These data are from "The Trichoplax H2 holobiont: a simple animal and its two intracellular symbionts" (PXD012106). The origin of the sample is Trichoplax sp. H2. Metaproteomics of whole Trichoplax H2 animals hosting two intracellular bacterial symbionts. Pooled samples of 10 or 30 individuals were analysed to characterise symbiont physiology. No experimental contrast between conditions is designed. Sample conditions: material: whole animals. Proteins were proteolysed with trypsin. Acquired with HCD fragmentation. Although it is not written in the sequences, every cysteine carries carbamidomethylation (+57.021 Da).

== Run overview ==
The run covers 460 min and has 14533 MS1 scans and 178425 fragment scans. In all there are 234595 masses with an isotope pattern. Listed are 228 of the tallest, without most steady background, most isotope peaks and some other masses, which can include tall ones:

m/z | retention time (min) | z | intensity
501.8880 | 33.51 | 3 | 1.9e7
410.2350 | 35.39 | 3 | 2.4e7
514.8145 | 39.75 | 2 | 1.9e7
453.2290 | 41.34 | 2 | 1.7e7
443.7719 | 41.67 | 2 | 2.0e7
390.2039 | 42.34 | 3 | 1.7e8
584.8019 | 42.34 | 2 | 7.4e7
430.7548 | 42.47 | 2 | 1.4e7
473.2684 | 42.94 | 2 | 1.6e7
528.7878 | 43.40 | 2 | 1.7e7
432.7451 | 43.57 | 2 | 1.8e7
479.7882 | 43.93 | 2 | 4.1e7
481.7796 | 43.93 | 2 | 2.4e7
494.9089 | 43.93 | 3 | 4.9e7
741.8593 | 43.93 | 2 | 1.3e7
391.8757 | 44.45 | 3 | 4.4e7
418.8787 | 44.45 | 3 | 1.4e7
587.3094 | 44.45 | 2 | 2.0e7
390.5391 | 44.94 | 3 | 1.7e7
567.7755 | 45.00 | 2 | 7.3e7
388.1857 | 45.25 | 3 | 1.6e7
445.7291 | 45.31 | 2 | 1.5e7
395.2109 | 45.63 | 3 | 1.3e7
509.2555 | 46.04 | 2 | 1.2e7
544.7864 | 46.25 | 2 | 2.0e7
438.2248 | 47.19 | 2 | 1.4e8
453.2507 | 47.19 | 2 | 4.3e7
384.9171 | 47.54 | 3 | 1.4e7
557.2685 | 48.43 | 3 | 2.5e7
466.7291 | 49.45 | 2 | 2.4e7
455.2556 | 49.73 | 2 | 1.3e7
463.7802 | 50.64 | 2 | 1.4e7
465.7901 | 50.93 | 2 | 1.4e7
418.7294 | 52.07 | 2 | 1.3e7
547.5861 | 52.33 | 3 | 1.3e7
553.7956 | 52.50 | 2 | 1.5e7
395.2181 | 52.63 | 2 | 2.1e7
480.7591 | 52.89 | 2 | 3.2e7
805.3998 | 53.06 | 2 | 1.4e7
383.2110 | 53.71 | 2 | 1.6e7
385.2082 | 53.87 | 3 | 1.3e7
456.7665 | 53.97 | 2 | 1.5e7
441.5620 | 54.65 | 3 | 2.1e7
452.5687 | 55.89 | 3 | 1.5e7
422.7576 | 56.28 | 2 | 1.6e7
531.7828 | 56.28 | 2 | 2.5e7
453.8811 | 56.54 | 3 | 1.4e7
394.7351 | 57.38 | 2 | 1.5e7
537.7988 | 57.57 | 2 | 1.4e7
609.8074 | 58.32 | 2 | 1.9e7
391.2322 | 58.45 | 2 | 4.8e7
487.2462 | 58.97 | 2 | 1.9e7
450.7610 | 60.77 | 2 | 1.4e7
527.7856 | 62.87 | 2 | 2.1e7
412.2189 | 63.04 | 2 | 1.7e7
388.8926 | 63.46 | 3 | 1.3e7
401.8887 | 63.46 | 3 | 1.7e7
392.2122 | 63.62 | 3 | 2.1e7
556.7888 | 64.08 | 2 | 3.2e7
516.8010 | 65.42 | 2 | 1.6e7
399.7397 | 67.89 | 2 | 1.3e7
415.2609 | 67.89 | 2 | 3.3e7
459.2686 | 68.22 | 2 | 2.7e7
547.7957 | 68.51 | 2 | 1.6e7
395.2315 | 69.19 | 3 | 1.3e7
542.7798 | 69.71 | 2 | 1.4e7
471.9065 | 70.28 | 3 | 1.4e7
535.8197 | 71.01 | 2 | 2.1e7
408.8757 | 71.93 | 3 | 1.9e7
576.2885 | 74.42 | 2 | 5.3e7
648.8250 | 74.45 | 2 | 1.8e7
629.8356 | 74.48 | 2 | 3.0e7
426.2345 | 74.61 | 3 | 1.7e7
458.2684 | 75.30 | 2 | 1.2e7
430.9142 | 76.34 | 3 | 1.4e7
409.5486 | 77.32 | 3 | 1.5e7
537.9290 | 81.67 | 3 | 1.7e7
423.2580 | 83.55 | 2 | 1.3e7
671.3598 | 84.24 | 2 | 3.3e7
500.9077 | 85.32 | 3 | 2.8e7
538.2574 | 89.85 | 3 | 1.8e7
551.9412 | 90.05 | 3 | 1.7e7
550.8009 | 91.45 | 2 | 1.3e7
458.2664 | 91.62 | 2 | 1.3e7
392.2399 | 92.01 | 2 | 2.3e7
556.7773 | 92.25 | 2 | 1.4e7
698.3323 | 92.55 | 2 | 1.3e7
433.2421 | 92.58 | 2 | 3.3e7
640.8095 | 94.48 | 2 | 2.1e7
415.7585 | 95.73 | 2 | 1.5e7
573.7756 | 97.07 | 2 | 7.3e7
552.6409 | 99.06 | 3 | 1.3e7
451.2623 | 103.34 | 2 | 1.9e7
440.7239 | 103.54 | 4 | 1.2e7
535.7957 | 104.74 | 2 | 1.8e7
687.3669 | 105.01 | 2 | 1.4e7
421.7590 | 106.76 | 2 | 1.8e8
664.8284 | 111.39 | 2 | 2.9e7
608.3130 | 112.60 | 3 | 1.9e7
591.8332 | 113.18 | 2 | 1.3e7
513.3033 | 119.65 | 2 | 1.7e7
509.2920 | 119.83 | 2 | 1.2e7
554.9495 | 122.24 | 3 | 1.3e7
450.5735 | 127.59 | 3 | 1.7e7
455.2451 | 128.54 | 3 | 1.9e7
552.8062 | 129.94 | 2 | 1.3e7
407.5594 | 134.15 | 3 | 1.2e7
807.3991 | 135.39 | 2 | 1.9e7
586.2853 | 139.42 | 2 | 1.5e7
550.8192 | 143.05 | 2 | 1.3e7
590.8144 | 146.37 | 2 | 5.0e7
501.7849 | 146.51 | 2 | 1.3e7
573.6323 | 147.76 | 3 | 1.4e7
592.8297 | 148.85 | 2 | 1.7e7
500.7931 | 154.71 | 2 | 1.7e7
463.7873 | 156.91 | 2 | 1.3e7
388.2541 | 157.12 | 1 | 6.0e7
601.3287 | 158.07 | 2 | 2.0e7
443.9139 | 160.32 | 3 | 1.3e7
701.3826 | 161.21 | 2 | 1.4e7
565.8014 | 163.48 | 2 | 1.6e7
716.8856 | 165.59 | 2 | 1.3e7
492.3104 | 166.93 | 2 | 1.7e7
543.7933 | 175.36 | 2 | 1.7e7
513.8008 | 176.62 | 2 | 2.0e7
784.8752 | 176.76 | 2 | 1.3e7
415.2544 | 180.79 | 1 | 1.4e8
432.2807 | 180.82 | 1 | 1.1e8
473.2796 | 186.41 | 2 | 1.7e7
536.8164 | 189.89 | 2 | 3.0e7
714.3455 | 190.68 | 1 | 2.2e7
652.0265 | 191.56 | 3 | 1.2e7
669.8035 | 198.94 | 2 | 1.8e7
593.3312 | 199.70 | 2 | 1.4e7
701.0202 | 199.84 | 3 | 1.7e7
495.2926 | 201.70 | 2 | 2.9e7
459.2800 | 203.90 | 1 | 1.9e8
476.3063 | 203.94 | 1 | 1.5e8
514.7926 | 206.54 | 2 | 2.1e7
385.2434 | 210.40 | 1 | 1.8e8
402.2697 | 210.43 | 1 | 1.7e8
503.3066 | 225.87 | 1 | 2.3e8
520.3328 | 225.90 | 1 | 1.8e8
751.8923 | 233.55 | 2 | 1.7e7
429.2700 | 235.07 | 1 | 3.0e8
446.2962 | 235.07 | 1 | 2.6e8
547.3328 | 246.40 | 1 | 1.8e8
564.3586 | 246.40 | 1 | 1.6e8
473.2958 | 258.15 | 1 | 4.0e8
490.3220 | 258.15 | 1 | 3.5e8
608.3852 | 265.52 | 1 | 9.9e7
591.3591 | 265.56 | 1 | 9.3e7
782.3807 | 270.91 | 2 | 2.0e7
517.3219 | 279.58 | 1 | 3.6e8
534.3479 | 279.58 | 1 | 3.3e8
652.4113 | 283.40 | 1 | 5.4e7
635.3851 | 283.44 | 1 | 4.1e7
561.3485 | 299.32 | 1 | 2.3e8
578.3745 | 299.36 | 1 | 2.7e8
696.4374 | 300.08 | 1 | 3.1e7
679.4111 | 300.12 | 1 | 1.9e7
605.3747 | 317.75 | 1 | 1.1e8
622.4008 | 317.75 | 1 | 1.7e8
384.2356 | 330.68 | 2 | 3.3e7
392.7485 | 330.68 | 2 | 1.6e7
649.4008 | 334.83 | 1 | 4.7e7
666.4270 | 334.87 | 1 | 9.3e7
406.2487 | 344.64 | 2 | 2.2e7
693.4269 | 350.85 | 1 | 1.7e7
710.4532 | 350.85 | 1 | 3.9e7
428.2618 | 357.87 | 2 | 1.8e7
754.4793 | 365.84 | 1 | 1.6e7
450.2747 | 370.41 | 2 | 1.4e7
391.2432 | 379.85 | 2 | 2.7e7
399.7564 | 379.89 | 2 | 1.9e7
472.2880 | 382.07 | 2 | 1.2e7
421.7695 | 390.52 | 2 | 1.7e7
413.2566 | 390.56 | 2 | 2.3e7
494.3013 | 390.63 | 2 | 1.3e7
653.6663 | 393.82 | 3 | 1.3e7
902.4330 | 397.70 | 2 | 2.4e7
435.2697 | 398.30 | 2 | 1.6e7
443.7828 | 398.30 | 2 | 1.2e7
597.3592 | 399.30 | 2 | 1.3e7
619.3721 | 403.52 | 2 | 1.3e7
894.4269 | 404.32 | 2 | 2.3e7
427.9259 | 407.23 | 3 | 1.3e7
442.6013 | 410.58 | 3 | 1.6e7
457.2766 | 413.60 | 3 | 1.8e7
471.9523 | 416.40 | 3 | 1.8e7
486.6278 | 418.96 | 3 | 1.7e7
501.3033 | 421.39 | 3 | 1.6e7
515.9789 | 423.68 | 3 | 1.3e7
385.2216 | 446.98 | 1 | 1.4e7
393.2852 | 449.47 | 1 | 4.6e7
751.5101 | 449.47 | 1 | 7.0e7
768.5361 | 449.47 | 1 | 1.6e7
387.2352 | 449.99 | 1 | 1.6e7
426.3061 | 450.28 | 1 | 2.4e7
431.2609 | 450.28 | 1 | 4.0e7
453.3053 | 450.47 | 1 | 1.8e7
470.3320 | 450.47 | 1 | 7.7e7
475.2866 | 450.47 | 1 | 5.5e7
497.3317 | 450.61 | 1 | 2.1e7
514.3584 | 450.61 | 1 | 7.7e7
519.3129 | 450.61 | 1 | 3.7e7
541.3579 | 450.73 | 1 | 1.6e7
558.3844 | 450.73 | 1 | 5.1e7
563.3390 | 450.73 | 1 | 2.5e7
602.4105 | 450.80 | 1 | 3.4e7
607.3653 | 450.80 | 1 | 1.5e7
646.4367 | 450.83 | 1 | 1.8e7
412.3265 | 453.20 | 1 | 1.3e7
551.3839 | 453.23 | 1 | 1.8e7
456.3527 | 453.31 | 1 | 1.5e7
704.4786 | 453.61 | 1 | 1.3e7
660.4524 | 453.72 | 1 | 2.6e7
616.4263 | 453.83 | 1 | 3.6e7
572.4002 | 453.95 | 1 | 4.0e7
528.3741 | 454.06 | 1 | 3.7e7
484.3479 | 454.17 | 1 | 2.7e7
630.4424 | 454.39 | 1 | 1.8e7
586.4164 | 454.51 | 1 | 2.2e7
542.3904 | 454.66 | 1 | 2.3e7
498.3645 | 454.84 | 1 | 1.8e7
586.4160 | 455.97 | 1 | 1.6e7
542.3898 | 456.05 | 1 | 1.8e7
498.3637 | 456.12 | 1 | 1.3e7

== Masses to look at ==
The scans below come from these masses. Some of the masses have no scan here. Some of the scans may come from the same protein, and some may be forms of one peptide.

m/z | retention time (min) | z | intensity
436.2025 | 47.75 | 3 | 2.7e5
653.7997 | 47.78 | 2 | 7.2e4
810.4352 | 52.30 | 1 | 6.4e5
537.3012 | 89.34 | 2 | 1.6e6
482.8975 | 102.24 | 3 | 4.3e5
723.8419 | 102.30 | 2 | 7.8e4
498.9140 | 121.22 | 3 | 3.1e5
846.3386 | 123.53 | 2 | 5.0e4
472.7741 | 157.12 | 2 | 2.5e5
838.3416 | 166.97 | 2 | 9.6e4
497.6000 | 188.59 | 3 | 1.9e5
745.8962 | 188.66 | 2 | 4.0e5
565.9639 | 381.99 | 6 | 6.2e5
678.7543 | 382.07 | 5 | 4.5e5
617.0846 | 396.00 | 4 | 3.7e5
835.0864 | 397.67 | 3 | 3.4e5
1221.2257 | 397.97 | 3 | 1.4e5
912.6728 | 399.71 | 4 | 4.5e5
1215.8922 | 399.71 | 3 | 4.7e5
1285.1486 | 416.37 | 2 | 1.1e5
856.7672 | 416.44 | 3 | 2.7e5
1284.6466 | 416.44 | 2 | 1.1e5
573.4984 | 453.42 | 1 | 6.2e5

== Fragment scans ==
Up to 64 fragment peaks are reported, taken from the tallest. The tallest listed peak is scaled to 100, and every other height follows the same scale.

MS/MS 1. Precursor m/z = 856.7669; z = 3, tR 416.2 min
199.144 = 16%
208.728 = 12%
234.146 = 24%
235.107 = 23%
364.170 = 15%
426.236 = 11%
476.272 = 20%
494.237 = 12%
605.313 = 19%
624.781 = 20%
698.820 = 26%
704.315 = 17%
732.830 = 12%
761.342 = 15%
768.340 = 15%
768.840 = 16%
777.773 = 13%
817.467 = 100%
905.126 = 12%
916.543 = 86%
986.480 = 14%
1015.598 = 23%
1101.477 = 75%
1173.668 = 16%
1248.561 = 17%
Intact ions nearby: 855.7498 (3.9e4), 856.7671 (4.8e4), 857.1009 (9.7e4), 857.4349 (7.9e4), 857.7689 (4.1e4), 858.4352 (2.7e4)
Marked peaks: {"817.467": "y7", "916.543": "y8", "1101.477": "b11", "234.146": "y2", "235.107": "int FS", "1015.598": "y9", "476.272": "y4", "605.313": "y5", "1248.561": "b12", "704.315": "b6", "1173.668": "y11", "199.144": "int VV", "761.342": "b7", "426.236": "b4"}
Possible sequences:
* VPTQYDGPGADFFSAVVVIEEISK (near certain)
Source protein: Short/branched chain specific acyl-CoA dehydrogenase, mitochondrial (TRIADDRAFT_33900, B3SDC7, Trichoplax adhaerens)

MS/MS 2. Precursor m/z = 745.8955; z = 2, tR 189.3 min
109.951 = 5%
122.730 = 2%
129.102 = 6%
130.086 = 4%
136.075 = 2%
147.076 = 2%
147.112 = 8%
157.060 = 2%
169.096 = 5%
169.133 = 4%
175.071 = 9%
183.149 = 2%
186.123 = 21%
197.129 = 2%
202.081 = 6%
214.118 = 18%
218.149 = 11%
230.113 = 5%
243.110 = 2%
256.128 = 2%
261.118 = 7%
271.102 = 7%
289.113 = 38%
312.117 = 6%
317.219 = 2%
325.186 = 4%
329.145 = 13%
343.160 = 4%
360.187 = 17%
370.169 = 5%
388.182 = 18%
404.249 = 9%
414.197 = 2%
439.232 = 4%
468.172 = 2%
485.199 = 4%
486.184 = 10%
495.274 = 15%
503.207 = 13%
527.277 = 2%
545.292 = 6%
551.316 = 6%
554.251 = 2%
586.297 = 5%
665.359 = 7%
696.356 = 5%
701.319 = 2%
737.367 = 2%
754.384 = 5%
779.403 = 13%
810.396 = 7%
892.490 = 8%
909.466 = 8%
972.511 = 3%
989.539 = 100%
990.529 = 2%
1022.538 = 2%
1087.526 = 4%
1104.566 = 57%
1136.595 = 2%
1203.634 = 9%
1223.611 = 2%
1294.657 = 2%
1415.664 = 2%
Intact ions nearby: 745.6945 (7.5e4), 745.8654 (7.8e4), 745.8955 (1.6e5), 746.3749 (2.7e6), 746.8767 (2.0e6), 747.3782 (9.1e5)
Marked peaks: {"147.112": "y1", "909.466": "y9", "810.396": "y8", "129.102": "y1-18", "696.356": "y14^2", "169.133": "a2", "130.086": "y1-17", "136.075": "imm. Y", "1223.611": "y12", "1022.538": "y10", "1294.657": "y13", "1136.595": "y11", "197.129": "b2"}
Possible sequences:
* VPASNIVGEIGSGYK (very likely)
Source protein: Short/branched chain specific acyl-CoA dehydrogenase, mitochondrial (TRIADDRAFT_33900, B3SDC7, Trichoplax adhaerens)
Apparently also in the isolation window: SSNVDPLNNFSVAK (2+), giving b2 175.071, y2 218.149, b3 289.113, y3 317.219, b4 388.182, y4 404.249, b5 503.207, y5 551.316, y6 665.359, y7 779.403, y8 892.490, y9 989.539, y10 1104.566, y11 1203.634

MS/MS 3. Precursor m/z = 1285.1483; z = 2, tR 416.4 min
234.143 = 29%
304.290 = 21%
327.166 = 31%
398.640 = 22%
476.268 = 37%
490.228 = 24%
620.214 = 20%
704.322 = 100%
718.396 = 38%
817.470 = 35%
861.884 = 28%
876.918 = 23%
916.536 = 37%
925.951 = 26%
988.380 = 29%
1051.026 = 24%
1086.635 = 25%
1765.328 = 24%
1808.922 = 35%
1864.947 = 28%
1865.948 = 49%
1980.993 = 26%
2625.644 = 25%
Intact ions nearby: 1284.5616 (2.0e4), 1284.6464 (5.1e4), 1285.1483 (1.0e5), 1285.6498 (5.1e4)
Marked peaks: {"704.322": "b6", "1865.948": "y18 iso1", "718.396": "y6", "476.268": "y4", "916.536": "y8", "817.470": "y7", "327.166": "int PTQ", "234.143": "y2", "1864.947": "y18", "1086.635": "y10", "490.228": "int PTQY"}
Possible sequences:
* VPTQYDGPGADFFSAVVVIEEISK picked at isotope +1 (very likely)
Source protein: Short/branched chain specific acyl-CoA dehydrogenase, mitochondrial (TRIADDRAFT_33900, B3SDC7, Trichoplax adhaerens)

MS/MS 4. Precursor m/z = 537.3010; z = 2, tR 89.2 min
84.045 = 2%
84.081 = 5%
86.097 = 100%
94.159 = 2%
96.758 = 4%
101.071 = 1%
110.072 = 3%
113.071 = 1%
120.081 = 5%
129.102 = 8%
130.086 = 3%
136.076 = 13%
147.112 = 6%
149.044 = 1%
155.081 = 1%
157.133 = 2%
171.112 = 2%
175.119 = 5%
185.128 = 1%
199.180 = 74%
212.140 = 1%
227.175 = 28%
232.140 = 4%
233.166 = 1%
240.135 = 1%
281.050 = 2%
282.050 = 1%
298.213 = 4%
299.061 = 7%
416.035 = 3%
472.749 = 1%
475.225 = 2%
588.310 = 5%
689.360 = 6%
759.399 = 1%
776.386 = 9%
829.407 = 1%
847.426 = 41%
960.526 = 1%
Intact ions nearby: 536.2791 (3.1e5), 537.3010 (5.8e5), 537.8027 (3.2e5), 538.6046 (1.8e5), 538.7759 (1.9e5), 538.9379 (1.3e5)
Marked peaks: {"86.097": "imm. L/I", "199.180": "a2", "847.426": "y8", "227.175": "b2", "776.386": "y7", "689.360": "y6", "588.310": "y5", "175.119": "y1", "232.140": "y2", "298.213": "b3", "475.225": "y4", "84.045": "imm. E-18", "157.133": "int IA-28", "829.407": "y8-18", "185.128": "int IA"}
Possible sequences:
* IIASTLNEGR (near certain)
Source protein: Short/branched chain specific acyl-CoA dehydrogenase, mitochondrial (TRIADDRAFT_33900, B3SDC7, Trichoplax adhaerens)

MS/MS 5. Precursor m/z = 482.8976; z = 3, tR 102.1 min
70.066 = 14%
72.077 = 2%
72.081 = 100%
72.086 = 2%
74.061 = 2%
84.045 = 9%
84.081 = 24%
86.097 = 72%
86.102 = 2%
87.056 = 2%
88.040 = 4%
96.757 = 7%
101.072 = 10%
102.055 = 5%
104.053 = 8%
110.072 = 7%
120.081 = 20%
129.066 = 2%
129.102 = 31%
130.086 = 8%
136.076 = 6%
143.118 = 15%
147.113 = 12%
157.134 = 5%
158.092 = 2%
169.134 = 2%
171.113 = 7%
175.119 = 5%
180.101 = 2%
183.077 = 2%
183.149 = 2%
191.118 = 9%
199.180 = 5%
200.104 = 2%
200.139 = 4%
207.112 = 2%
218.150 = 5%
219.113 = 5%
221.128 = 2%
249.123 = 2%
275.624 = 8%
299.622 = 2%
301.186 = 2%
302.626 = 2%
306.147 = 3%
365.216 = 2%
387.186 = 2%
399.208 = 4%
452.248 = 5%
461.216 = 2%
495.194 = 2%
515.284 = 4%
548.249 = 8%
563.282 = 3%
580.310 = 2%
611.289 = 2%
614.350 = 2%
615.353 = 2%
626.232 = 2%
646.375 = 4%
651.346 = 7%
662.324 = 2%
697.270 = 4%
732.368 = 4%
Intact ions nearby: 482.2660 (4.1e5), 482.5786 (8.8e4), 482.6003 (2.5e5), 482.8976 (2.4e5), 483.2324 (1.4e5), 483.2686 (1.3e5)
Marked peaks: {"72.081": "imm. V", "129.102": "y1-18", "84.081": "imm. K-17", "120.081": "imm. F", "147.113": "y1", "101.072": "imm. Q", "84.045": "imm. Q-17", "130.086": "y1-17", "104.053": "imm. M", "110.072": "imm. H", "651.346": "y6", "218.150": "y2", "452.248": "y4", "697.270": "b6", "200.139": "y2-18", "88.040": "a1", "563.282": "y5-17", "306.147": "int SFA", "74.061": "y1^2", "365.216": "y3", "626.232": "b5", "495.194": "b4", "87.056": "imm. N", "580.310": "y5"}
Possible sequences:
* DNHQMAVAQSFAK (near certain)
Source protein: Aspartate aminotransferase, mitochondrial (TRIADDRAFT_63196, B3RIR4, Trichoplax adhaerens)
Apparently also in the isolation window: KVASEVVAISCGPK (3+), giving y3 301.186, y4 461.216, b5 515.284, y5 548.249, b6 614.350, y7 732.368

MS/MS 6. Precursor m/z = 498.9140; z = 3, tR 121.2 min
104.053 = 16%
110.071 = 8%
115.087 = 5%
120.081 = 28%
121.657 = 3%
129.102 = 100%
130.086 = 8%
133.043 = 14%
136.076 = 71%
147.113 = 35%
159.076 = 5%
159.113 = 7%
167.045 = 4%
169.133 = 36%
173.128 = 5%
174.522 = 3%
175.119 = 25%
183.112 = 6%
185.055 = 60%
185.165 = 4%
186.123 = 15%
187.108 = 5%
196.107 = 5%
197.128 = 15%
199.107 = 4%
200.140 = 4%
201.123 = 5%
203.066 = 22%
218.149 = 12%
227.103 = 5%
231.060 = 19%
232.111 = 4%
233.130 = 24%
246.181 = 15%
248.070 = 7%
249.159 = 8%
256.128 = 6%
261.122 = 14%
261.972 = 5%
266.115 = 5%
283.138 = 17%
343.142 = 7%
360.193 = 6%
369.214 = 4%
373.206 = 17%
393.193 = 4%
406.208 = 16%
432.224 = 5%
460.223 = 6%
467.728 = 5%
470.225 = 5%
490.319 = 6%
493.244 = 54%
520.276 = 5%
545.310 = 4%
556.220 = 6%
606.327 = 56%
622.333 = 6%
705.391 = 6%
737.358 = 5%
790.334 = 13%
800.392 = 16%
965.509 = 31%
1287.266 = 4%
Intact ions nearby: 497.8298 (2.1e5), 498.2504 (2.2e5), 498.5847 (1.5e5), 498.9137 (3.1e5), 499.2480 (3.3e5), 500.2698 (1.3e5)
Marked peaks: {"129.102": "y1-18", "136.076": "imm. Y", "606.327": "y5", "493.244": "y4", "147.113": "y1", "965.509": "y8", "203.066": "a2", "231.060": "b2", "406.208": "y3", "246.181": "y2", "133.043": "imm. C(cam)", "790.334": "b7", "130.086": "y1-17", "460.223": "int VLSC", "705.391": "y6", "360.193": "int PYV"}
Possible sequences:
* DDNGKPYVLSCVK (near certain)
Source protein: Aspartate aminotransferase, mitochondrial (TRIADDRAFT_63196, B3RIR4, Trichoplax adhaerens)

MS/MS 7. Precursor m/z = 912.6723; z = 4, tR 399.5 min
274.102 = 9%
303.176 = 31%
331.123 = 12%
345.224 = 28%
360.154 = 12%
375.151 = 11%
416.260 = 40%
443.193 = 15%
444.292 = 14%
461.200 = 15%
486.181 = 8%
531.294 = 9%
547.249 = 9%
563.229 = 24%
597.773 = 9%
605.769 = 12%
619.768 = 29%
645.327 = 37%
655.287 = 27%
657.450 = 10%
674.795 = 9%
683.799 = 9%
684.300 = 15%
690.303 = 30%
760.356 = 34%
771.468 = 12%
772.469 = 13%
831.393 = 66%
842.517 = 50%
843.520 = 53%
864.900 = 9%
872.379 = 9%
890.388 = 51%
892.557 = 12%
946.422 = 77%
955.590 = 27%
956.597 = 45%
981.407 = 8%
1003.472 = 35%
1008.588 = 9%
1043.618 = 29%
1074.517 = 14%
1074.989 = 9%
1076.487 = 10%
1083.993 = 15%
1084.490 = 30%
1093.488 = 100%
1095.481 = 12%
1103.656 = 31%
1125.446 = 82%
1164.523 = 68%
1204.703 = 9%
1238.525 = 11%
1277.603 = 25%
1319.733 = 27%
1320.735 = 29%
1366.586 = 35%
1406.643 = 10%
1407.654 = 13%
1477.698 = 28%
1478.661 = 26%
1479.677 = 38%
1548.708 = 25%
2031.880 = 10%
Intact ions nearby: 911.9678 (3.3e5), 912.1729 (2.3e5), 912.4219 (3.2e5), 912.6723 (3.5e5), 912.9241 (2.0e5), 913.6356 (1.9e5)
Marked peaks: {"1093.488": "y9", "1125.446": "b10", "946.422": "y8", "1164.523": "y10", "831.393": "y7", "416.260": "y3", "1479.677": "b14", "645.327": "y5", "1366.586": "b13", "760.356": "y6", "303.176": "y2", "1084.490": "y20^2 iso1", "619.768": "b11^2", "1477.698": "y13", "655.287": "b12^2", "1548.708": "y14", "1277.603": "y11", "563.229": "b10^2", "1083.993": "y20^2", "461.200": "int PDFT", "684.300": "b13^2 iso1", "1407.654": "y12 iso1", "331.123": "b3", "360.154": "int PDF", "1238.525": "b11", "1076.487": "b21-17^2", "1406.643": "y12", "683.799": "b13^2", "547.249": "y9^2", "674.795": "b13-18^2", "1074.989": "y20-18^2", "531.294": "y4"}
Possible sequences:
* SENMDKEYAGIAGIPDFTSAAAELAFDADNDIQR picked at isotope +2 (near certain)
Source protein: Aspartate aminotransferase, mitochondrial (TRIADDRAFT_63196, B3RIR4, Trichoplax adhaerens)

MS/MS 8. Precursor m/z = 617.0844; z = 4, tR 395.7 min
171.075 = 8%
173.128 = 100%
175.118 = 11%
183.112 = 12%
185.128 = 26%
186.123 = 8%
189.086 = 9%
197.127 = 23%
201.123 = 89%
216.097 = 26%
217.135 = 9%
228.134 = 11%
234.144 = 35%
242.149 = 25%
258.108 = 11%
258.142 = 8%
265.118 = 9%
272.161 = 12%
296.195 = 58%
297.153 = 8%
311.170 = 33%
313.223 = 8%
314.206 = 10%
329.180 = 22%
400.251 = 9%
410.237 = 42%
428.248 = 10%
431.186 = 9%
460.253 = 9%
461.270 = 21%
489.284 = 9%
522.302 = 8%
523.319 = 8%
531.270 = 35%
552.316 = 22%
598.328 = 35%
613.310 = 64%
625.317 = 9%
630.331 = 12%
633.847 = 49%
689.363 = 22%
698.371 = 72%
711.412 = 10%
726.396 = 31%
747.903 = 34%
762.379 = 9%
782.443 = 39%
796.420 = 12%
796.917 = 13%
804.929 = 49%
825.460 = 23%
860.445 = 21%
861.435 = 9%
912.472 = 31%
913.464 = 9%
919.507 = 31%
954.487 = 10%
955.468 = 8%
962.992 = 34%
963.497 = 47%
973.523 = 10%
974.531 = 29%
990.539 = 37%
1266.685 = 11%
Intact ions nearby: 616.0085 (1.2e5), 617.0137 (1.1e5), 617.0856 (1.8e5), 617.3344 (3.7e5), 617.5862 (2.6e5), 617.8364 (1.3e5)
Marked peaks: {"173.128": "a2", "201.123": "b2", "698.371": "y12^2", "296.195": "b3-18", "804.929": "y14^2", "633.847": "y11^2", "963.497": "y17^2 iso1", "782.443": "y7", "990.539": "y9", "598.328": "y5", "234.144": "y2", "747.903": "y13^2", "962.992": "y17^2", "919.507": "y8", "912.472": "y16^2", "216.097": "int SQ", "185.128": "int IA", "242.149": "int IAG", "329.180": "int SIAG", "552.316": "y10^2", "689.363": "y12-18^2", "461.270": "y4", "860.445": "y15-17^2", "796.917": "y14-17^2 iso1", "183.112": "b2-18", "796.420": "y14-17^2", "272.161": "int SIA", "1266.685": "y11", "228.134": "int QV", "954.487": "b10-17", "314.206": "b3", "711.412": "y6", "973.523": "y9-17", "189.086": "int TS", "460.253": "y8^2", "431.186": "int TSQN", "171.075": "int TS-18", "523.319": "b6-18", "258.142": "int GVT"}
Possible sequences:
* ISIAGVTSQNVEYLAHAIHQVSK (near certain)
Source protein: Aspartate aminotransferase, mitochondrial (TRIADDRAFT_63196, B3RIR4, Trichoplax adhaerens)

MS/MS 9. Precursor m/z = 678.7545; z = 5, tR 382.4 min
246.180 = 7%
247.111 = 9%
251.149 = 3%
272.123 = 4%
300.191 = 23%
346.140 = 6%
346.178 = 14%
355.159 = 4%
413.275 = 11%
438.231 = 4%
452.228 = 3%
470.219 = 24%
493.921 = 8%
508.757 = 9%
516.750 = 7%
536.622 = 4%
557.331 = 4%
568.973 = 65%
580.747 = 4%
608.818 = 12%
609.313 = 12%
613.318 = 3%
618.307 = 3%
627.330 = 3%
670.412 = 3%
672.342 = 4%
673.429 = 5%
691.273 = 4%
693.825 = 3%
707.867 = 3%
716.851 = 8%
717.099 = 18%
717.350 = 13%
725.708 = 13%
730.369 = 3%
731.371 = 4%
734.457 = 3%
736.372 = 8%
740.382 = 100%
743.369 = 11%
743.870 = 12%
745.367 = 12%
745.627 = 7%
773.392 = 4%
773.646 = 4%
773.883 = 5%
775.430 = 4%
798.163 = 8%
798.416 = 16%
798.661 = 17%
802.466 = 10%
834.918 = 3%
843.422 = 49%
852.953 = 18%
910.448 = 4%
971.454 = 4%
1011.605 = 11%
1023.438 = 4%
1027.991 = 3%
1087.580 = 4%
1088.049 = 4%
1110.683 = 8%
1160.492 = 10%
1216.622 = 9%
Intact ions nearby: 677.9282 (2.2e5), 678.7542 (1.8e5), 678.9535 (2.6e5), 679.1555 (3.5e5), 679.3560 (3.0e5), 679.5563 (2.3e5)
Marked peaks: {"740.382": "y12^2", "568.973": "y14^3", "843.422": "b16^2", "300.191": "b3", "852.953": "y14^2", "608.818": "b11^2", "413.275": "b4", "802.466": "y7", "1216.622": "b11", "493.921": "y12^3", "736.372": "b14^2", "246.180": "y2", "673.429": "y6", "536.622": "y13^3", "438.231": "int DPKP", "272.123": "int GVD", "355.159": "int PEQ", "731.371": "y12-18^2", "707.867": "b13^2", "734.457": "b7", "251.149": "int LH", "627.330": "y10^2", "834.918": "b16-17^2"}
Possible sequences:
* SIVLLHACAHNPTGVDPKPEQWHEISQVVK (very likely)
Source protein: Aspartate aminotransferase, mitochondrial (TRIADDRAFT_63196, B3RIR4, Trichoplax adhaerens)

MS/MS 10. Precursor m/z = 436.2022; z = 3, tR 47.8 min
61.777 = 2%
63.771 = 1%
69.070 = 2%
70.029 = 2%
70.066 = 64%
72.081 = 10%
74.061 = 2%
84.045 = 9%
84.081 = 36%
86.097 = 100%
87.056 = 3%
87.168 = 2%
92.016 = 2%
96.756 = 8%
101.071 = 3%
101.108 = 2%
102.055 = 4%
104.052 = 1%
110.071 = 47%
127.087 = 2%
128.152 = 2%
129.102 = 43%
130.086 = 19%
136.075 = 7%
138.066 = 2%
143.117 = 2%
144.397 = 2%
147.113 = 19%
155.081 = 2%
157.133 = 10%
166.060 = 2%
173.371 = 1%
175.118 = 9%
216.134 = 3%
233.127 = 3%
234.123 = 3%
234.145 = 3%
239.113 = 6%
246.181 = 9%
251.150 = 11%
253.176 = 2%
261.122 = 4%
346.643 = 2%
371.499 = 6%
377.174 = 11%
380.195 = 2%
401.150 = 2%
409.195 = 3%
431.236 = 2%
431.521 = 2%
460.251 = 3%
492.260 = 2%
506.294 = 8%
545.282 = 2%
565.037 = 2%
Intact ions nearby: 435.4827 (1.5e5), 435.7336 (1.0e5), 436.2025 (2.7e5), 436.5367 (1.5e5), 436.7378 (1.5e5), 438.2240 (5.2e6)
Marked peaks: {"86.097": "imm. L/I", "70.066": "imm. P", "110.071": "imm. H", "129.102": "y1-18", "84.081": "imm. K-17", "130.086": "y1-17", "147.113": "y1", "251.150": "b2", "72.081": "imm. V", "84.045": "imm. E-18", "246.181": "y2", "506.294": "y4", "136.075": "imm. Y", "261.122": "int PY", "102.055": "imm. E", "87.056": "imm. N", "233.127": "int PY-28", "74.061": "y1^2", "401.150": "b6^2", "101.108": "imm. K", "380.195": "b3", "104.052": "imm. M"}
Possible sequences:
* LHECNM(+15.99)PYVK (near certain)
Source protein: Short/branched chain specific acyl-CoA dehydrogenase, mitochondrial (TRIADDRAFT_33900, B3SDC7, Trichoplax adhaerens)

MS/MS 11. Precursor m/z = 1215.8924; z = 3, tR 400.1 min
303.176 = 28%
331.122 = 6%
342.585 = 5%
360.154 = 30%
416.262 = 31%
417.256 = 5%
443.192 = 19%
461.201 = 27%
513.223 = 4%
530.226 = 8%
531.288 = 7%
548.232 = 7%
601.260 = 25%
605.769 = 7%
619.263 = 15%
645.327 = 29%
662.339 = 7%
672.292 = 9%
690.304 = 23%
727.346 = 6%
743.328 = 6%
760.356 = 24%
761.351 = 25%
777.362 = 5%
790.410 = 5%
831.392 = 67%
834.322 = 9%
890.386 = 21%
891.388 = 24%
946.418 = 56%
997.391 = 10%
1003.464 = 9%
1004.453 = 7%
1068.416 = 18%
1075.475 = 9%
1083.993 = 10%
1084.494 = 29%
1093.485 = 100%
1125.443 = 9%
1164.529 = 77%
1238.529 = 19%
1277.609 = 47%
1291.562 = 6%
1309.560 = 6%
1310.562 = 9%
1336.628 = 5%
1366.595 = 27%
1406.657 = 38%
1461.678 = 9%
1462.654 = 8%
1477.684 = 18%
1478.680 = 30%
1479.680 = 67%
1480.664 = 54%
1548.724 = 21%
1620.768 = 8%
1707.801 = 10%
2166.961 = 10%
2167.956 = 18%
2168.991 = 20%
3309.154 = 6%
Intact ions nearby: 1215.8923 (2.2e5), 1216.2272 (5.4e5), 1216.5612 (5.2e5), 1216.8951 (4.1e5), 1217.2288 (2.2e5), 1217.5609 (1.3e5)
Marked peaks: {"1093.485": "y9", "1164.529": "y10", "1479.680": "b14", "831.392": "y7", "946.418": "y8", "1277.609": "y11", "1406.657": "y12", "416.262": "y3", "1478.680": "y13 iso1", "360.154": "int PDF", "645.327": "y5", "303.176": "y2", "461.201": "int PDFT", "1366.595": "b13", "760.356": "y6", "1548.724": "y14", "2168.991": "b21", "1238.529": "b11", "2167.956": "y20 iso1", "1477.684": "y13", "1068.416": "b9", "997.391": "b8", "1083.993": "y20^2", "2166.961": "y20", "1310.562": "b12 iso1", "1075.475": "y9-18", "834.322": "b7", "1125.443": "b10", "1461.678": "b14-18", "1462.654": "b14-17", "531.288": "y4", "548.232": "int PDFTS", "1309.560": "b12", "743.328": "y6-17", "331.122": "b3", "1291.562": "b12-18"}
Possible sequences:
* SENMDKEYAGIAGIPDFTSAAAELAFDADNDIQR (near certain)
Source protein: Aspartate aminotransferase, mitochondrial (TRIADDRAFT_63196, B3RIR4, Trichoplax adhaerens)

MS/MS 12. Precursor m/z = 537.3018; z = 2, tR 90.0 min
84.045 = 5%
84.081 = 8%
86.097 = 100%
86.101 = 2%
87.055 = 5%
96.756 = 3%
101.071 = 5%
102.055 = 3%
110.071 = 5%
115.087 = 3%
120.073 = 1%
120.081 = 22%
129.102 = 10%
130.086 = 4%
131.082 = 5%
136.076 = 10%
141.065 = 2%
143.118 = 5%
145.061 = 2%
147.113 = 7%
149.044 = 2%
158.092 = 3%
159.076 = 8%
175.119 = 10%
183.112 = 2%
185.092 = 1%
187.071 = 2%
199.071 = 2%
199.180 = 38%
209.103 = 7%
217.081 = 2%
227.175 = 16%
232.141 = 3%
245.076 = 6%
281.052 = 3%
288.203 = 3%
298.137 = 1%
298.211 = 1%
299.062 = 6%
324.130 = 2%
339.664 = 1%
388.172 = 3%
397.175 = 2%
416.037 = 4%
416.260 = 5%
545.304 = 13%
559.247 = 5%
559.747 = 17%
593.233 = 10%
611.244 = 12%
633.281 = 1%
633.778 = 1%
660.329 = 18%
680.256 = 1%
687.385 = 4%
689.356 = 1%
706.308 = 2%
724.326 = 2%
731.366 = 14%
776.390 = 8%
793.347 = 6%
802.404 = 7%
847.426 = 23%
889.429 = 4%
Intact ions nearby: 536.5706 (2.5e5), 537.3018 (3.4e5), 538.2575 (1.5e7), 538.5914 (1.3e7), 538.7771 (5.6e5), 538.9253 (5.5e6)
Same precursor as scan 4. Shared peaks include that scan's b2, b3, y1, y2, y6, y7 and y8.
Marked peaks: {"86.097": "imm. L/I", "199.180": "a2", "847.426": "y8", "227.175": "b2", "175.119": "y1", "776.390": "y7", "159.076": "int AS", "131.082": "int AS-28", "87.055": "imm. N", "84.045": "imm. E-18", "232.141": "y2", "102.055": "imm. E", "158.092": "y1-17", "141.065": "int AS-18", "187.071": "int EG", "689.356": "y6", "298.211": "b3"}
Possible sequences:
* IIASTLNEGR (near certain)
Source protein: Short/branched chain specific acyl-CoA dehydrogenase, mitochondrial (TRIADDRAFT_33900, B3SDC7, Trichoplax adhaerens)

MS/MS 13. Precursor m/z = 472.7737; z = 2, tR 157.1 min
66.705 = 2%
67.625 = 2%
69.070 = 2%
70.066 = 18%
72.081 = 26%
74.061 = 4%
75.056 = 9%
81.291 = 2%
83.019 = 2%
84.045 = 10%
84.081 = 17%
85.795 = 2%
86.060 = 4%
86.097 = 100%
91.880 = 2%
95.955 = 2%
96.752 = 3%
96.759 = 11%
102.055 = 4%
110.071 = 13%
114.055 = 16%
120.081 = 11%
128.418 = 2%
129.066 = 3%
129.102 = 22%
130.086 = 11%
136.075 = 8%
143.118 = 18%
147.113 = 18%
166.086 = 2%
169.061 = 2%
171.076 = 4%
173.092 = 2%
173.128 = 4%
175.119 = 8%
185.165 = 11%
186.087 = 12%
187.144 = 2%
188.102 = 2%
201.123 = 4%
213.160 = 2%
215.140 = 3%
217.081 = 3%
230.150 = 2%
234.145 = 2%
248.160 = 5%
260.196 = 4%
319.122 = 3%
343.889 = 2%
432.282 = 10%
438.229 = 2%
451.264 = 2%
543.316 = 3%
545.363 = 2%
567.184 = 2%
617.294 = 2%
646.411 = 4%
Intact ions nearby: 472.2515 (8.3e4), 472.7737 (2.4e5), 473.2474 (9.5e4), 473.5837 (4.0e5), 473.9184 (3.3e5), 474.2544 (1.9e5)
Marked peaks: {"86.097": "imm. L/I", "129.102": "y1-18", "147.113": "y1", "84.081": "imm. K-17", "114.055": "b1", "130.086": "y1-17", "432.282": "y4", "84.045": "imm. Q-17", "248.160": "y2", "171.076": "b2", "86.060": "a1", "74.061": "imm. T", "646.411": "y6", "230.150": "y2-18", "545.363": "y5"}
Possible sequences:
* (+42.01)-AGQTIALTK (near certain)
Source protein: 3-hydroxyanthranilate 3,4-dioxygenase (TRIADDRAFT_24699, B3RUS6, Trichoplax adhaerens)

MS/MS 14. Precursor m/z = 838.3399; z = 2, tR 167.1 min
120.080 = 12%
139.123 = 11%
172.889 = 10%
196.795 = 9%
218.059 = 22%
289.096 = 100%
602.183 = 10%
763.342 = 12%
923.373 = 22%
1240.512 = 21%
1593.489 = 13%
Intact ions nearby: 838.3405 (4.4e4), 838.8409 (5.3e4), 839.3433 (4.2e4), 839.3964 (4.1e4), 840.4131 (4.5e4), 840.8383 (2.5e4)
Marked peaks: {"289.096": "b3", "218.059": "b2", "923.373": "y8", "1240.512": "y11", "120.080": "imm. F", "763.342": "y7"}
Possible sequences:
* CGAFSMVCESAEEAK (very likely)
Source protein: Aspartate aminotransferase, mitochondrial (TRIADDRAFT_63196, B3RIR4, Trichoplax adhaerens)

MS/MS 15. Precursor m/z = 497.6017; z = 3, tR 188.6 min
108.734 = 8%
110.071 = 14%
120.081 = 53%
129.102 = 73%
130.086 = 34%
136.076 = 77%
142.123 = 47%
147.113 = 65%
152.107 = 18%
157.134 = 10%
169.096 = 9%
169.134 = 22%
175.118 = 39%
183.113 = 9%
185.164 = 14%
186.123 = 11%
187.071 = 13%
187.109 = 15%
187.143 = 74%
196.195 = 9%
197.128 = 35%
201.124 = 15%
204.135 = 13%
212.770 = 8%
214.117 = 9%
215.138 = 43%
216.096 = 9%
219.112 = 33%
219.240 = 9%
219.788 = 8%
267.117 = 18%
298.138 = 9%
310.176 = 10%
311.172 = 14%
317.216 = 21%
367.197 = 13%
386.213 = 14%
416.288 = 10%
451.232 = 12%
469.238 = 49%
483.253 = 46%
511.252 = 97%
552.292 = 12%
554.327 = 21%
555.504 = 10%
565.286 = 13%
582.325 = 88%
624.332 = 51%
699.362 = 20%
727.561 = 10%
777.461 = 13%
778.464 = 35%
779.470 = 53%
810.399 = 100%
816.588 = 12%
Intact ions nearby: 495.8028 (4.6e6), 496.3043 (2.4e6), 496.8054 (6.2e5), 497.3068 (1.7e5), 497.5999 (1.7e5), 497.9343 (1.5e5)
The same neutral mass as scan 2, in a different charge state. The peaks in common include that scan's b2, y1 and y8.
Marked peaks: {"810.399": "y8", "511.252": "y5", "582.325": "b6", "136.076": "imm. Y", "129.102": "y1-18", "147.113": "y1", "624.332": "y6", "469.238": "b5", "483.253": "int PASNI", "197.128": "b2", "130.086": "y1-17", "169.134": "a2", "554.327": "a6", "187.071": "int GE", "367.197": "y3", "451.232": "b5-18", "310.176": "y2", "169.096": "int PA"}
Possible sequences:
* VPASNIVGEIGSGYK (near certain)
Source protein: Short/branched chain specific acyl-CoA dehydrogenase, mitochondrial (TRIADDRAFT_33900, B3SDC7, Trichoplax adhaerens)

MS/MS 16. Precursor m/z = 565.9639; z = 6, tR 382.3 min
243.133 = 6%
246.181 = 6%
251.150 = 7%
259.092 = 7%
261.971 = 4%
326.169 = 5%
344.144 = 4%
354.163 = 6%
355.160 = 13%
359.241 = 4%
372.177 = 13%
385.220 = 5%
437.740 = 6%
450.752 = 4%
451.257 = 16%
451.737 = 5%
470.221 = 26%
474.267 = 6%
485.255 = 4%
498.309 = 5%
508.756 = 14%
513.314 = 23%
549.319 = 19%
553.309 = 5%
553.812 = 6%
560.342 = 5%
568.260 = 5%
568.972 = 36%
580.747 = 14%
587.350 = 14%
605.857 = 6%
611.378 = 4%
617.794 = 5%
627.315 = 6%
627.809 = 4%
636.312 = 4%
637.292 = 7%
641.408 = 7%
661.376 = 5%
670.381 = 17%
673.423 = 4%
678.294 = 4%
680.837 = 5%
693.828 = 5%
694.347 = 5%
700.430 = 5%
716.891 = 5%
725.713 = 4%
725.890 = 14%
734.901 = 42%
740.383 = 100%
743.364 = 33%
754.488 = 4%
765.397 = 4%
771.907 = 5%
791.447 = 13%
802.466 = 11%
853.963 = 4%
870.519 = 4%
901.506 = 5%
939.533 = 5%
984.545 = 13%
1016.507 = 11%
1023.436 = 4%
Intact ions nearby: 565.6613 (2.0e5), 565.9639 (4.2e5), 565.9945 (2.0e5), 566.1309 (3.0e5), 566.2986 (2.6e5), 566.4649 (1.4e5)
Marked peaks: {"740.383": "y12^2", "568.972": "y14^3", "470.221": "int PTGVD", "355.160": "int PEQ", "802.466": "y7", "246.181": "y2", "560.342": "y5", "939.533": "y8", "678.294": "int PEQWH", "673.423": "y6"}
Possible sequences:
* SIVLLHACAHNPTGVDPKPEQWHEISQVVK picked at isotope +1 (toss-up)
Source protein: Aspartate aminotransferase, mitochondrial (TRIADDRAFT_63196, B3RIR4, Trichoplax adhaerens), if the peptide is right

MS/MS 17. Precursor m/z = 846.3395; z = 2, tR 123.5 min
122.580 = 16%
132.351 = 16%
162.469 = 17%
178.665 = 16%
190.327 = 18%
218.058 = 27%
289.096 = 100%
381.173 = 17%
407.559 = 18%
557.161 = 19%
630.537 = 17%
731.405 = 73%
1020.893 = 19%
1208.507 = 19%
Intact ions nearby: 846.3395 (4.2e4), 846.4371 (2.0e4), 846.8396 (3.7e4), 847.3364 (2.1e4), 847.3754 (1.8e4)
Marked peaks: {"289.096": "b3", "218.058": "b2"}
Possible sequences:
* CGAFSM(+15.99)VCESAEEAK (toss-up)
Source protein: Aspartate aminotransferase, mitochondrial (TRIADDRAFT_63196, B3RIR4, Trichoplax adhaerens), if the peptide is right

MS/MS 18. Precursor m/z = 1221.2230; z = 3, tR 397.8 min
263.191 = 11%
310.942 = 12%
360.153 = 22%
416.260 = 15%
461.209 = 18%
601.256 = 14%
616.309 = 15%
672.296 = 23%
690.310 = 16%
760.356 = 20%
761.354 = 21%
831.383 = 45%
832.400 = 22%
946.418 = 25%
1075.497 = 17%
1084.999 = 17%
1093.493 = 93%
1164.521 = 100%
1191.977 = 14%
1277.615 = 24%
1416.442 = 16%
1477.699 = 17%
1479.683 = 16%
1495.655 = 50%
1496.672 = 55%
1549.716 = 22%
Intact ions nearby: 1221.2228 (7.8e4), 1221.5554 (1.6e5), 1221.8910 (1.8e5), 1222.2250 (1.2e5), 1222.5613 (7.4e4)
Relative to scan 11, the neutral mass is about 15.99 Da heavier. Recurring here: scan 11's y3, y6, y7, y8, y9, y10, y11 and y13. Moved by the same mass: that scan's b14 to 1495.655.
Marked peaks: {"1164.521": "y10", "1093.493": "y9", "1495.655": "b14", "831.383": "y7", "946.418": "y8", "1277.615": "y11", "360.153": "int PDF", "760.356": "y6", "1075.497": "y9-18", "1477.699": "y13", "416.260": "y3"}
Possible sequences:
* SENM(+15.99)DKEYAGIAGIPDFTSAAAELAFDADNDIQR (very likely)
Source protein: Aspartate aminotransferase, mitochondrial (TRIADDRAFT_63196, B3RIR4, Trichoplax adhaerens)

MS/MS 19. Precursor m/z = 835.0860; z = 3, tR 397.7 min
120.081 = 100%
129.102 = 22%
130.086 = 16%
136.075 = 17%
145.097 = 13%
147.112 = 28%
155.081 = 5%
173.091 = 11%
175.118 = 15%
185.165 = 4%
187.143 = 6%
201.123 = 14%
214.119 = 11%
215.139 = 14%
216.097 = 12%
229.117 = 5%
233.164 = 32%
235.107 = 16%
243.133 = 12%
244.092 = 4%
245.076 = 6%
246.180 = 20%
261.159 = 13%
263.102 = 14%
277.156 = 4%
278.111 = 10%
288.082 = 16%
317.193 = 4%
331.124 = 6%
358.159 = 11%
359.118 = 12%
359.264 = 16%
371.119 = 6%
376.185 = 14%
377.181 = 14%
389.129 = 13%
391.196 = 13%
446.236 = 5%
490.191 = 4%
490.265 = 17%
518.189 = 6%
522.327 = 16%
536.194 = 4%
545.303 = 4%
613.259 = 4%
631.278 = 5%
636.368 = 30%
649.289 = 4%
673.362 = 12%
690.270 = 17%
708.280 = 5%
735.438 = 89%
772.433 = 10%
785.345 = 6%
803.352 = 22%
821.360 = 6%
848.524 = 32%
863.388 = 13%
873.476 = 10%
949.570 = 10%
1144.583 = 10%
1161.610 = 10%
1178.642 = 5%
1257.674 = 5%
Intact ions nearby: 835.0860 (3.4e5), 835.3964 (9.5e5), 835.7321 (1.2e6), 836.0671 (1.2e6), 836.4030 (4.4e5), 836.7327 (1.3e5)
Marked peaks: {"120.081": "imm. F", "233.164": "a2", "175.118": "y1", "376.185": "b3", "261.159": "b2", "673.362": "y6", "1144.583": "y11", "772.433": "y7", "873.476": "y8", "1257.674": "y12", "446.236": "y4", "545.303": "y5", "317.193": "y3"}
Possible sequences:
* LFDFQAMQHQIAEATVQVEAAR (near certain)
Source protein: Short/branched chain specific acyl-CoA dehydrogenase, mitochondrial (TRIADDRAFT_33900, B3SDC7, Trichoplax adhaerens)

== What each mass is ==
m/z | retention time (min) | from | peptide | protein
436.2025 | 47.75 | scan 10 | LHECNM(+15.99)PYVK | Short/branched chain specific acyl-CoA dehydrogenase, mitochondrial (B3SDC7)
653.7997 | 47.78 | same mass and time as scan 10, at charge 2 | LHECNM(+15.99)PYVK | Short/branched chain specific acyl-CoA dehydrogenase, mitochondrial (B3SDC7)
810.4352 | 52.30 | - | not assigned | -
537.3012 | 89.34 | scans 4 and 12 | IIASTLNEGR | Short/branched chain specific acyl-CoA dehydrogenase, mitochondrial (B3SDC7)
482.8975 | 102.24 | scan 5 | DNHQMAVAQSFAK | Aspartate aminotransferase, mitochondrial (B3RIR4)
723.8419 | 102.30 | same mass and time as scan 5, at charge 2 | DNHQMAVAQSFAK | Aspartate aminotransferase, mitochondrial (B3RIR4)
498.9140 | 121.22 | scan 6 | DDNGKPYVLSCVK | Aspartate aminotransferase, mitochondrial (B3RIR4)
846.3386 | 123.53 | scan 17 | CGAFSM(+15.99)VCESAEEAK (uncertain) | Aspartate aminotransferase, mitochondrial (B3RIR4), if the peptide is right
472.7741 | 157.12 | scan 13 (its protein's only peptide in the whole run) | (+42.01)-AGQTIALTK | 3-hydroxyanthranilate 3,4-dioxygenase (B3RUS6) (rests on one peptide)
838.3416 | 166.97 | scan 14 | CGAFSMVCESAEEAK | Aspartate aminotransferase, mitochondrial (B3RIR4)
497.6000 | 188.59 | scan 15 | VPASNIVGEIGSGYK | Short/branched chain specific acyl-CoA dehydrogenase, mitochondrial (B3SDC7)
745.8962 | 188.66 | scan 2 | VPASNIVGEIGSGYK | Short/branched chain specific acyl-CoA dehydrogenase, mitochondrial (B3SDC7)
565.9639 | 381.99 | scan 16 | SIVLLHACAHNPTGVDPKPEQWHEISQVVK picked at isotope +1 (uncertain) | Aspartate aminotransferase, mitochondrial (B3RIR4), if the peptide is right
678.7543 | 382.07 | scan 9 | SIVLLHACAHNPTGVDPKPEQWHEISQVVK | Aspartate aminotransferase, mitochondrial (B3RIR4)
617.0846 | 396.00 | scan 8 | ISIAGVTSQNVEYLAHAIHQVSK | Aspartate aminotransferase, mitochondrial (B3RIR4)
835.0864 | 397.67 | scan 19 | LFDFQAMQHQIAEATVQVEAAR | Short/branched chain specific acyl-CoA dehydrogenase, mitochondrial (B3SDC7)
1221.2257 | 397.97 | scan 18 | SENM(+15.99)DKEYAGIAGIPDFTSAAAELAFDADNDIQR | Aspartate aminotransferase, mitochondrial (B3RIR4)
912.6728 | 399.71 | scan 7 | SENMDKEYAGIAGIPDFTSAAAELAFDADNDIQR picked at isotope +2 | Aspartate aminotransferase, mitochondrial (B3RIR4)
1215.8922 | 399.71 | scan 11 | SENMDKEYAGIAGIPDFTSAAAELAFDADNDIQR | Aspartate aminotransferase, mitochondrial (B3RIR4)
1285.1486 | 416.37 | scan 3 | VPTQYDGPGADFFSAVVVIEEISK picked at isotope +1 | Short/branched chain specific acyl-CoA dehydrogenase, mitochondrial (B3SDC7)
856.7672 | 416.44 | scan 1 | VPTQYDGPGADFFSAVVVIEEISK | Short/branched chain specific acyl-CoA dehydrogenase, mitochondrial (B3SDC7)
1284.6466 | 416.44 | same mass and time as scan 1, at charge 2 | VPTQYDGPGADFFSAVVVIEEISK | Short/branched chain specific acyl-CoA dehydrogenase, mitochondrial (B3SDC7)
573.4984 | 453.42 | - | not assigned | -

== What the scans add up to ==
- Scans 1, 2, 3, 4, 10, 12, 15 and 19: 5 peptides of Short/branched chain specific acyl-CoA dehydrogenase, mitochondrial (TRIADDRAFT_33900, B3SDC7, Trichoplax adhaerens). These scans cover residues 48-71, 211-235, 267-288 and 297-306 of its 374 residues.
- Scans 5, 6, 7, 8, 9, 11, 14 and 18: 6 peptides of Aspartate aminotransferase, mitochondrial (TRIADDRAFT_63196, B3RIR4, Trichoplax adhaerens). These scans cover residues 46-58, 66-99, 182-211, 244-256, 265-279 and 385-407 of its 407 residues. Scans 16 and 17 may belong here too.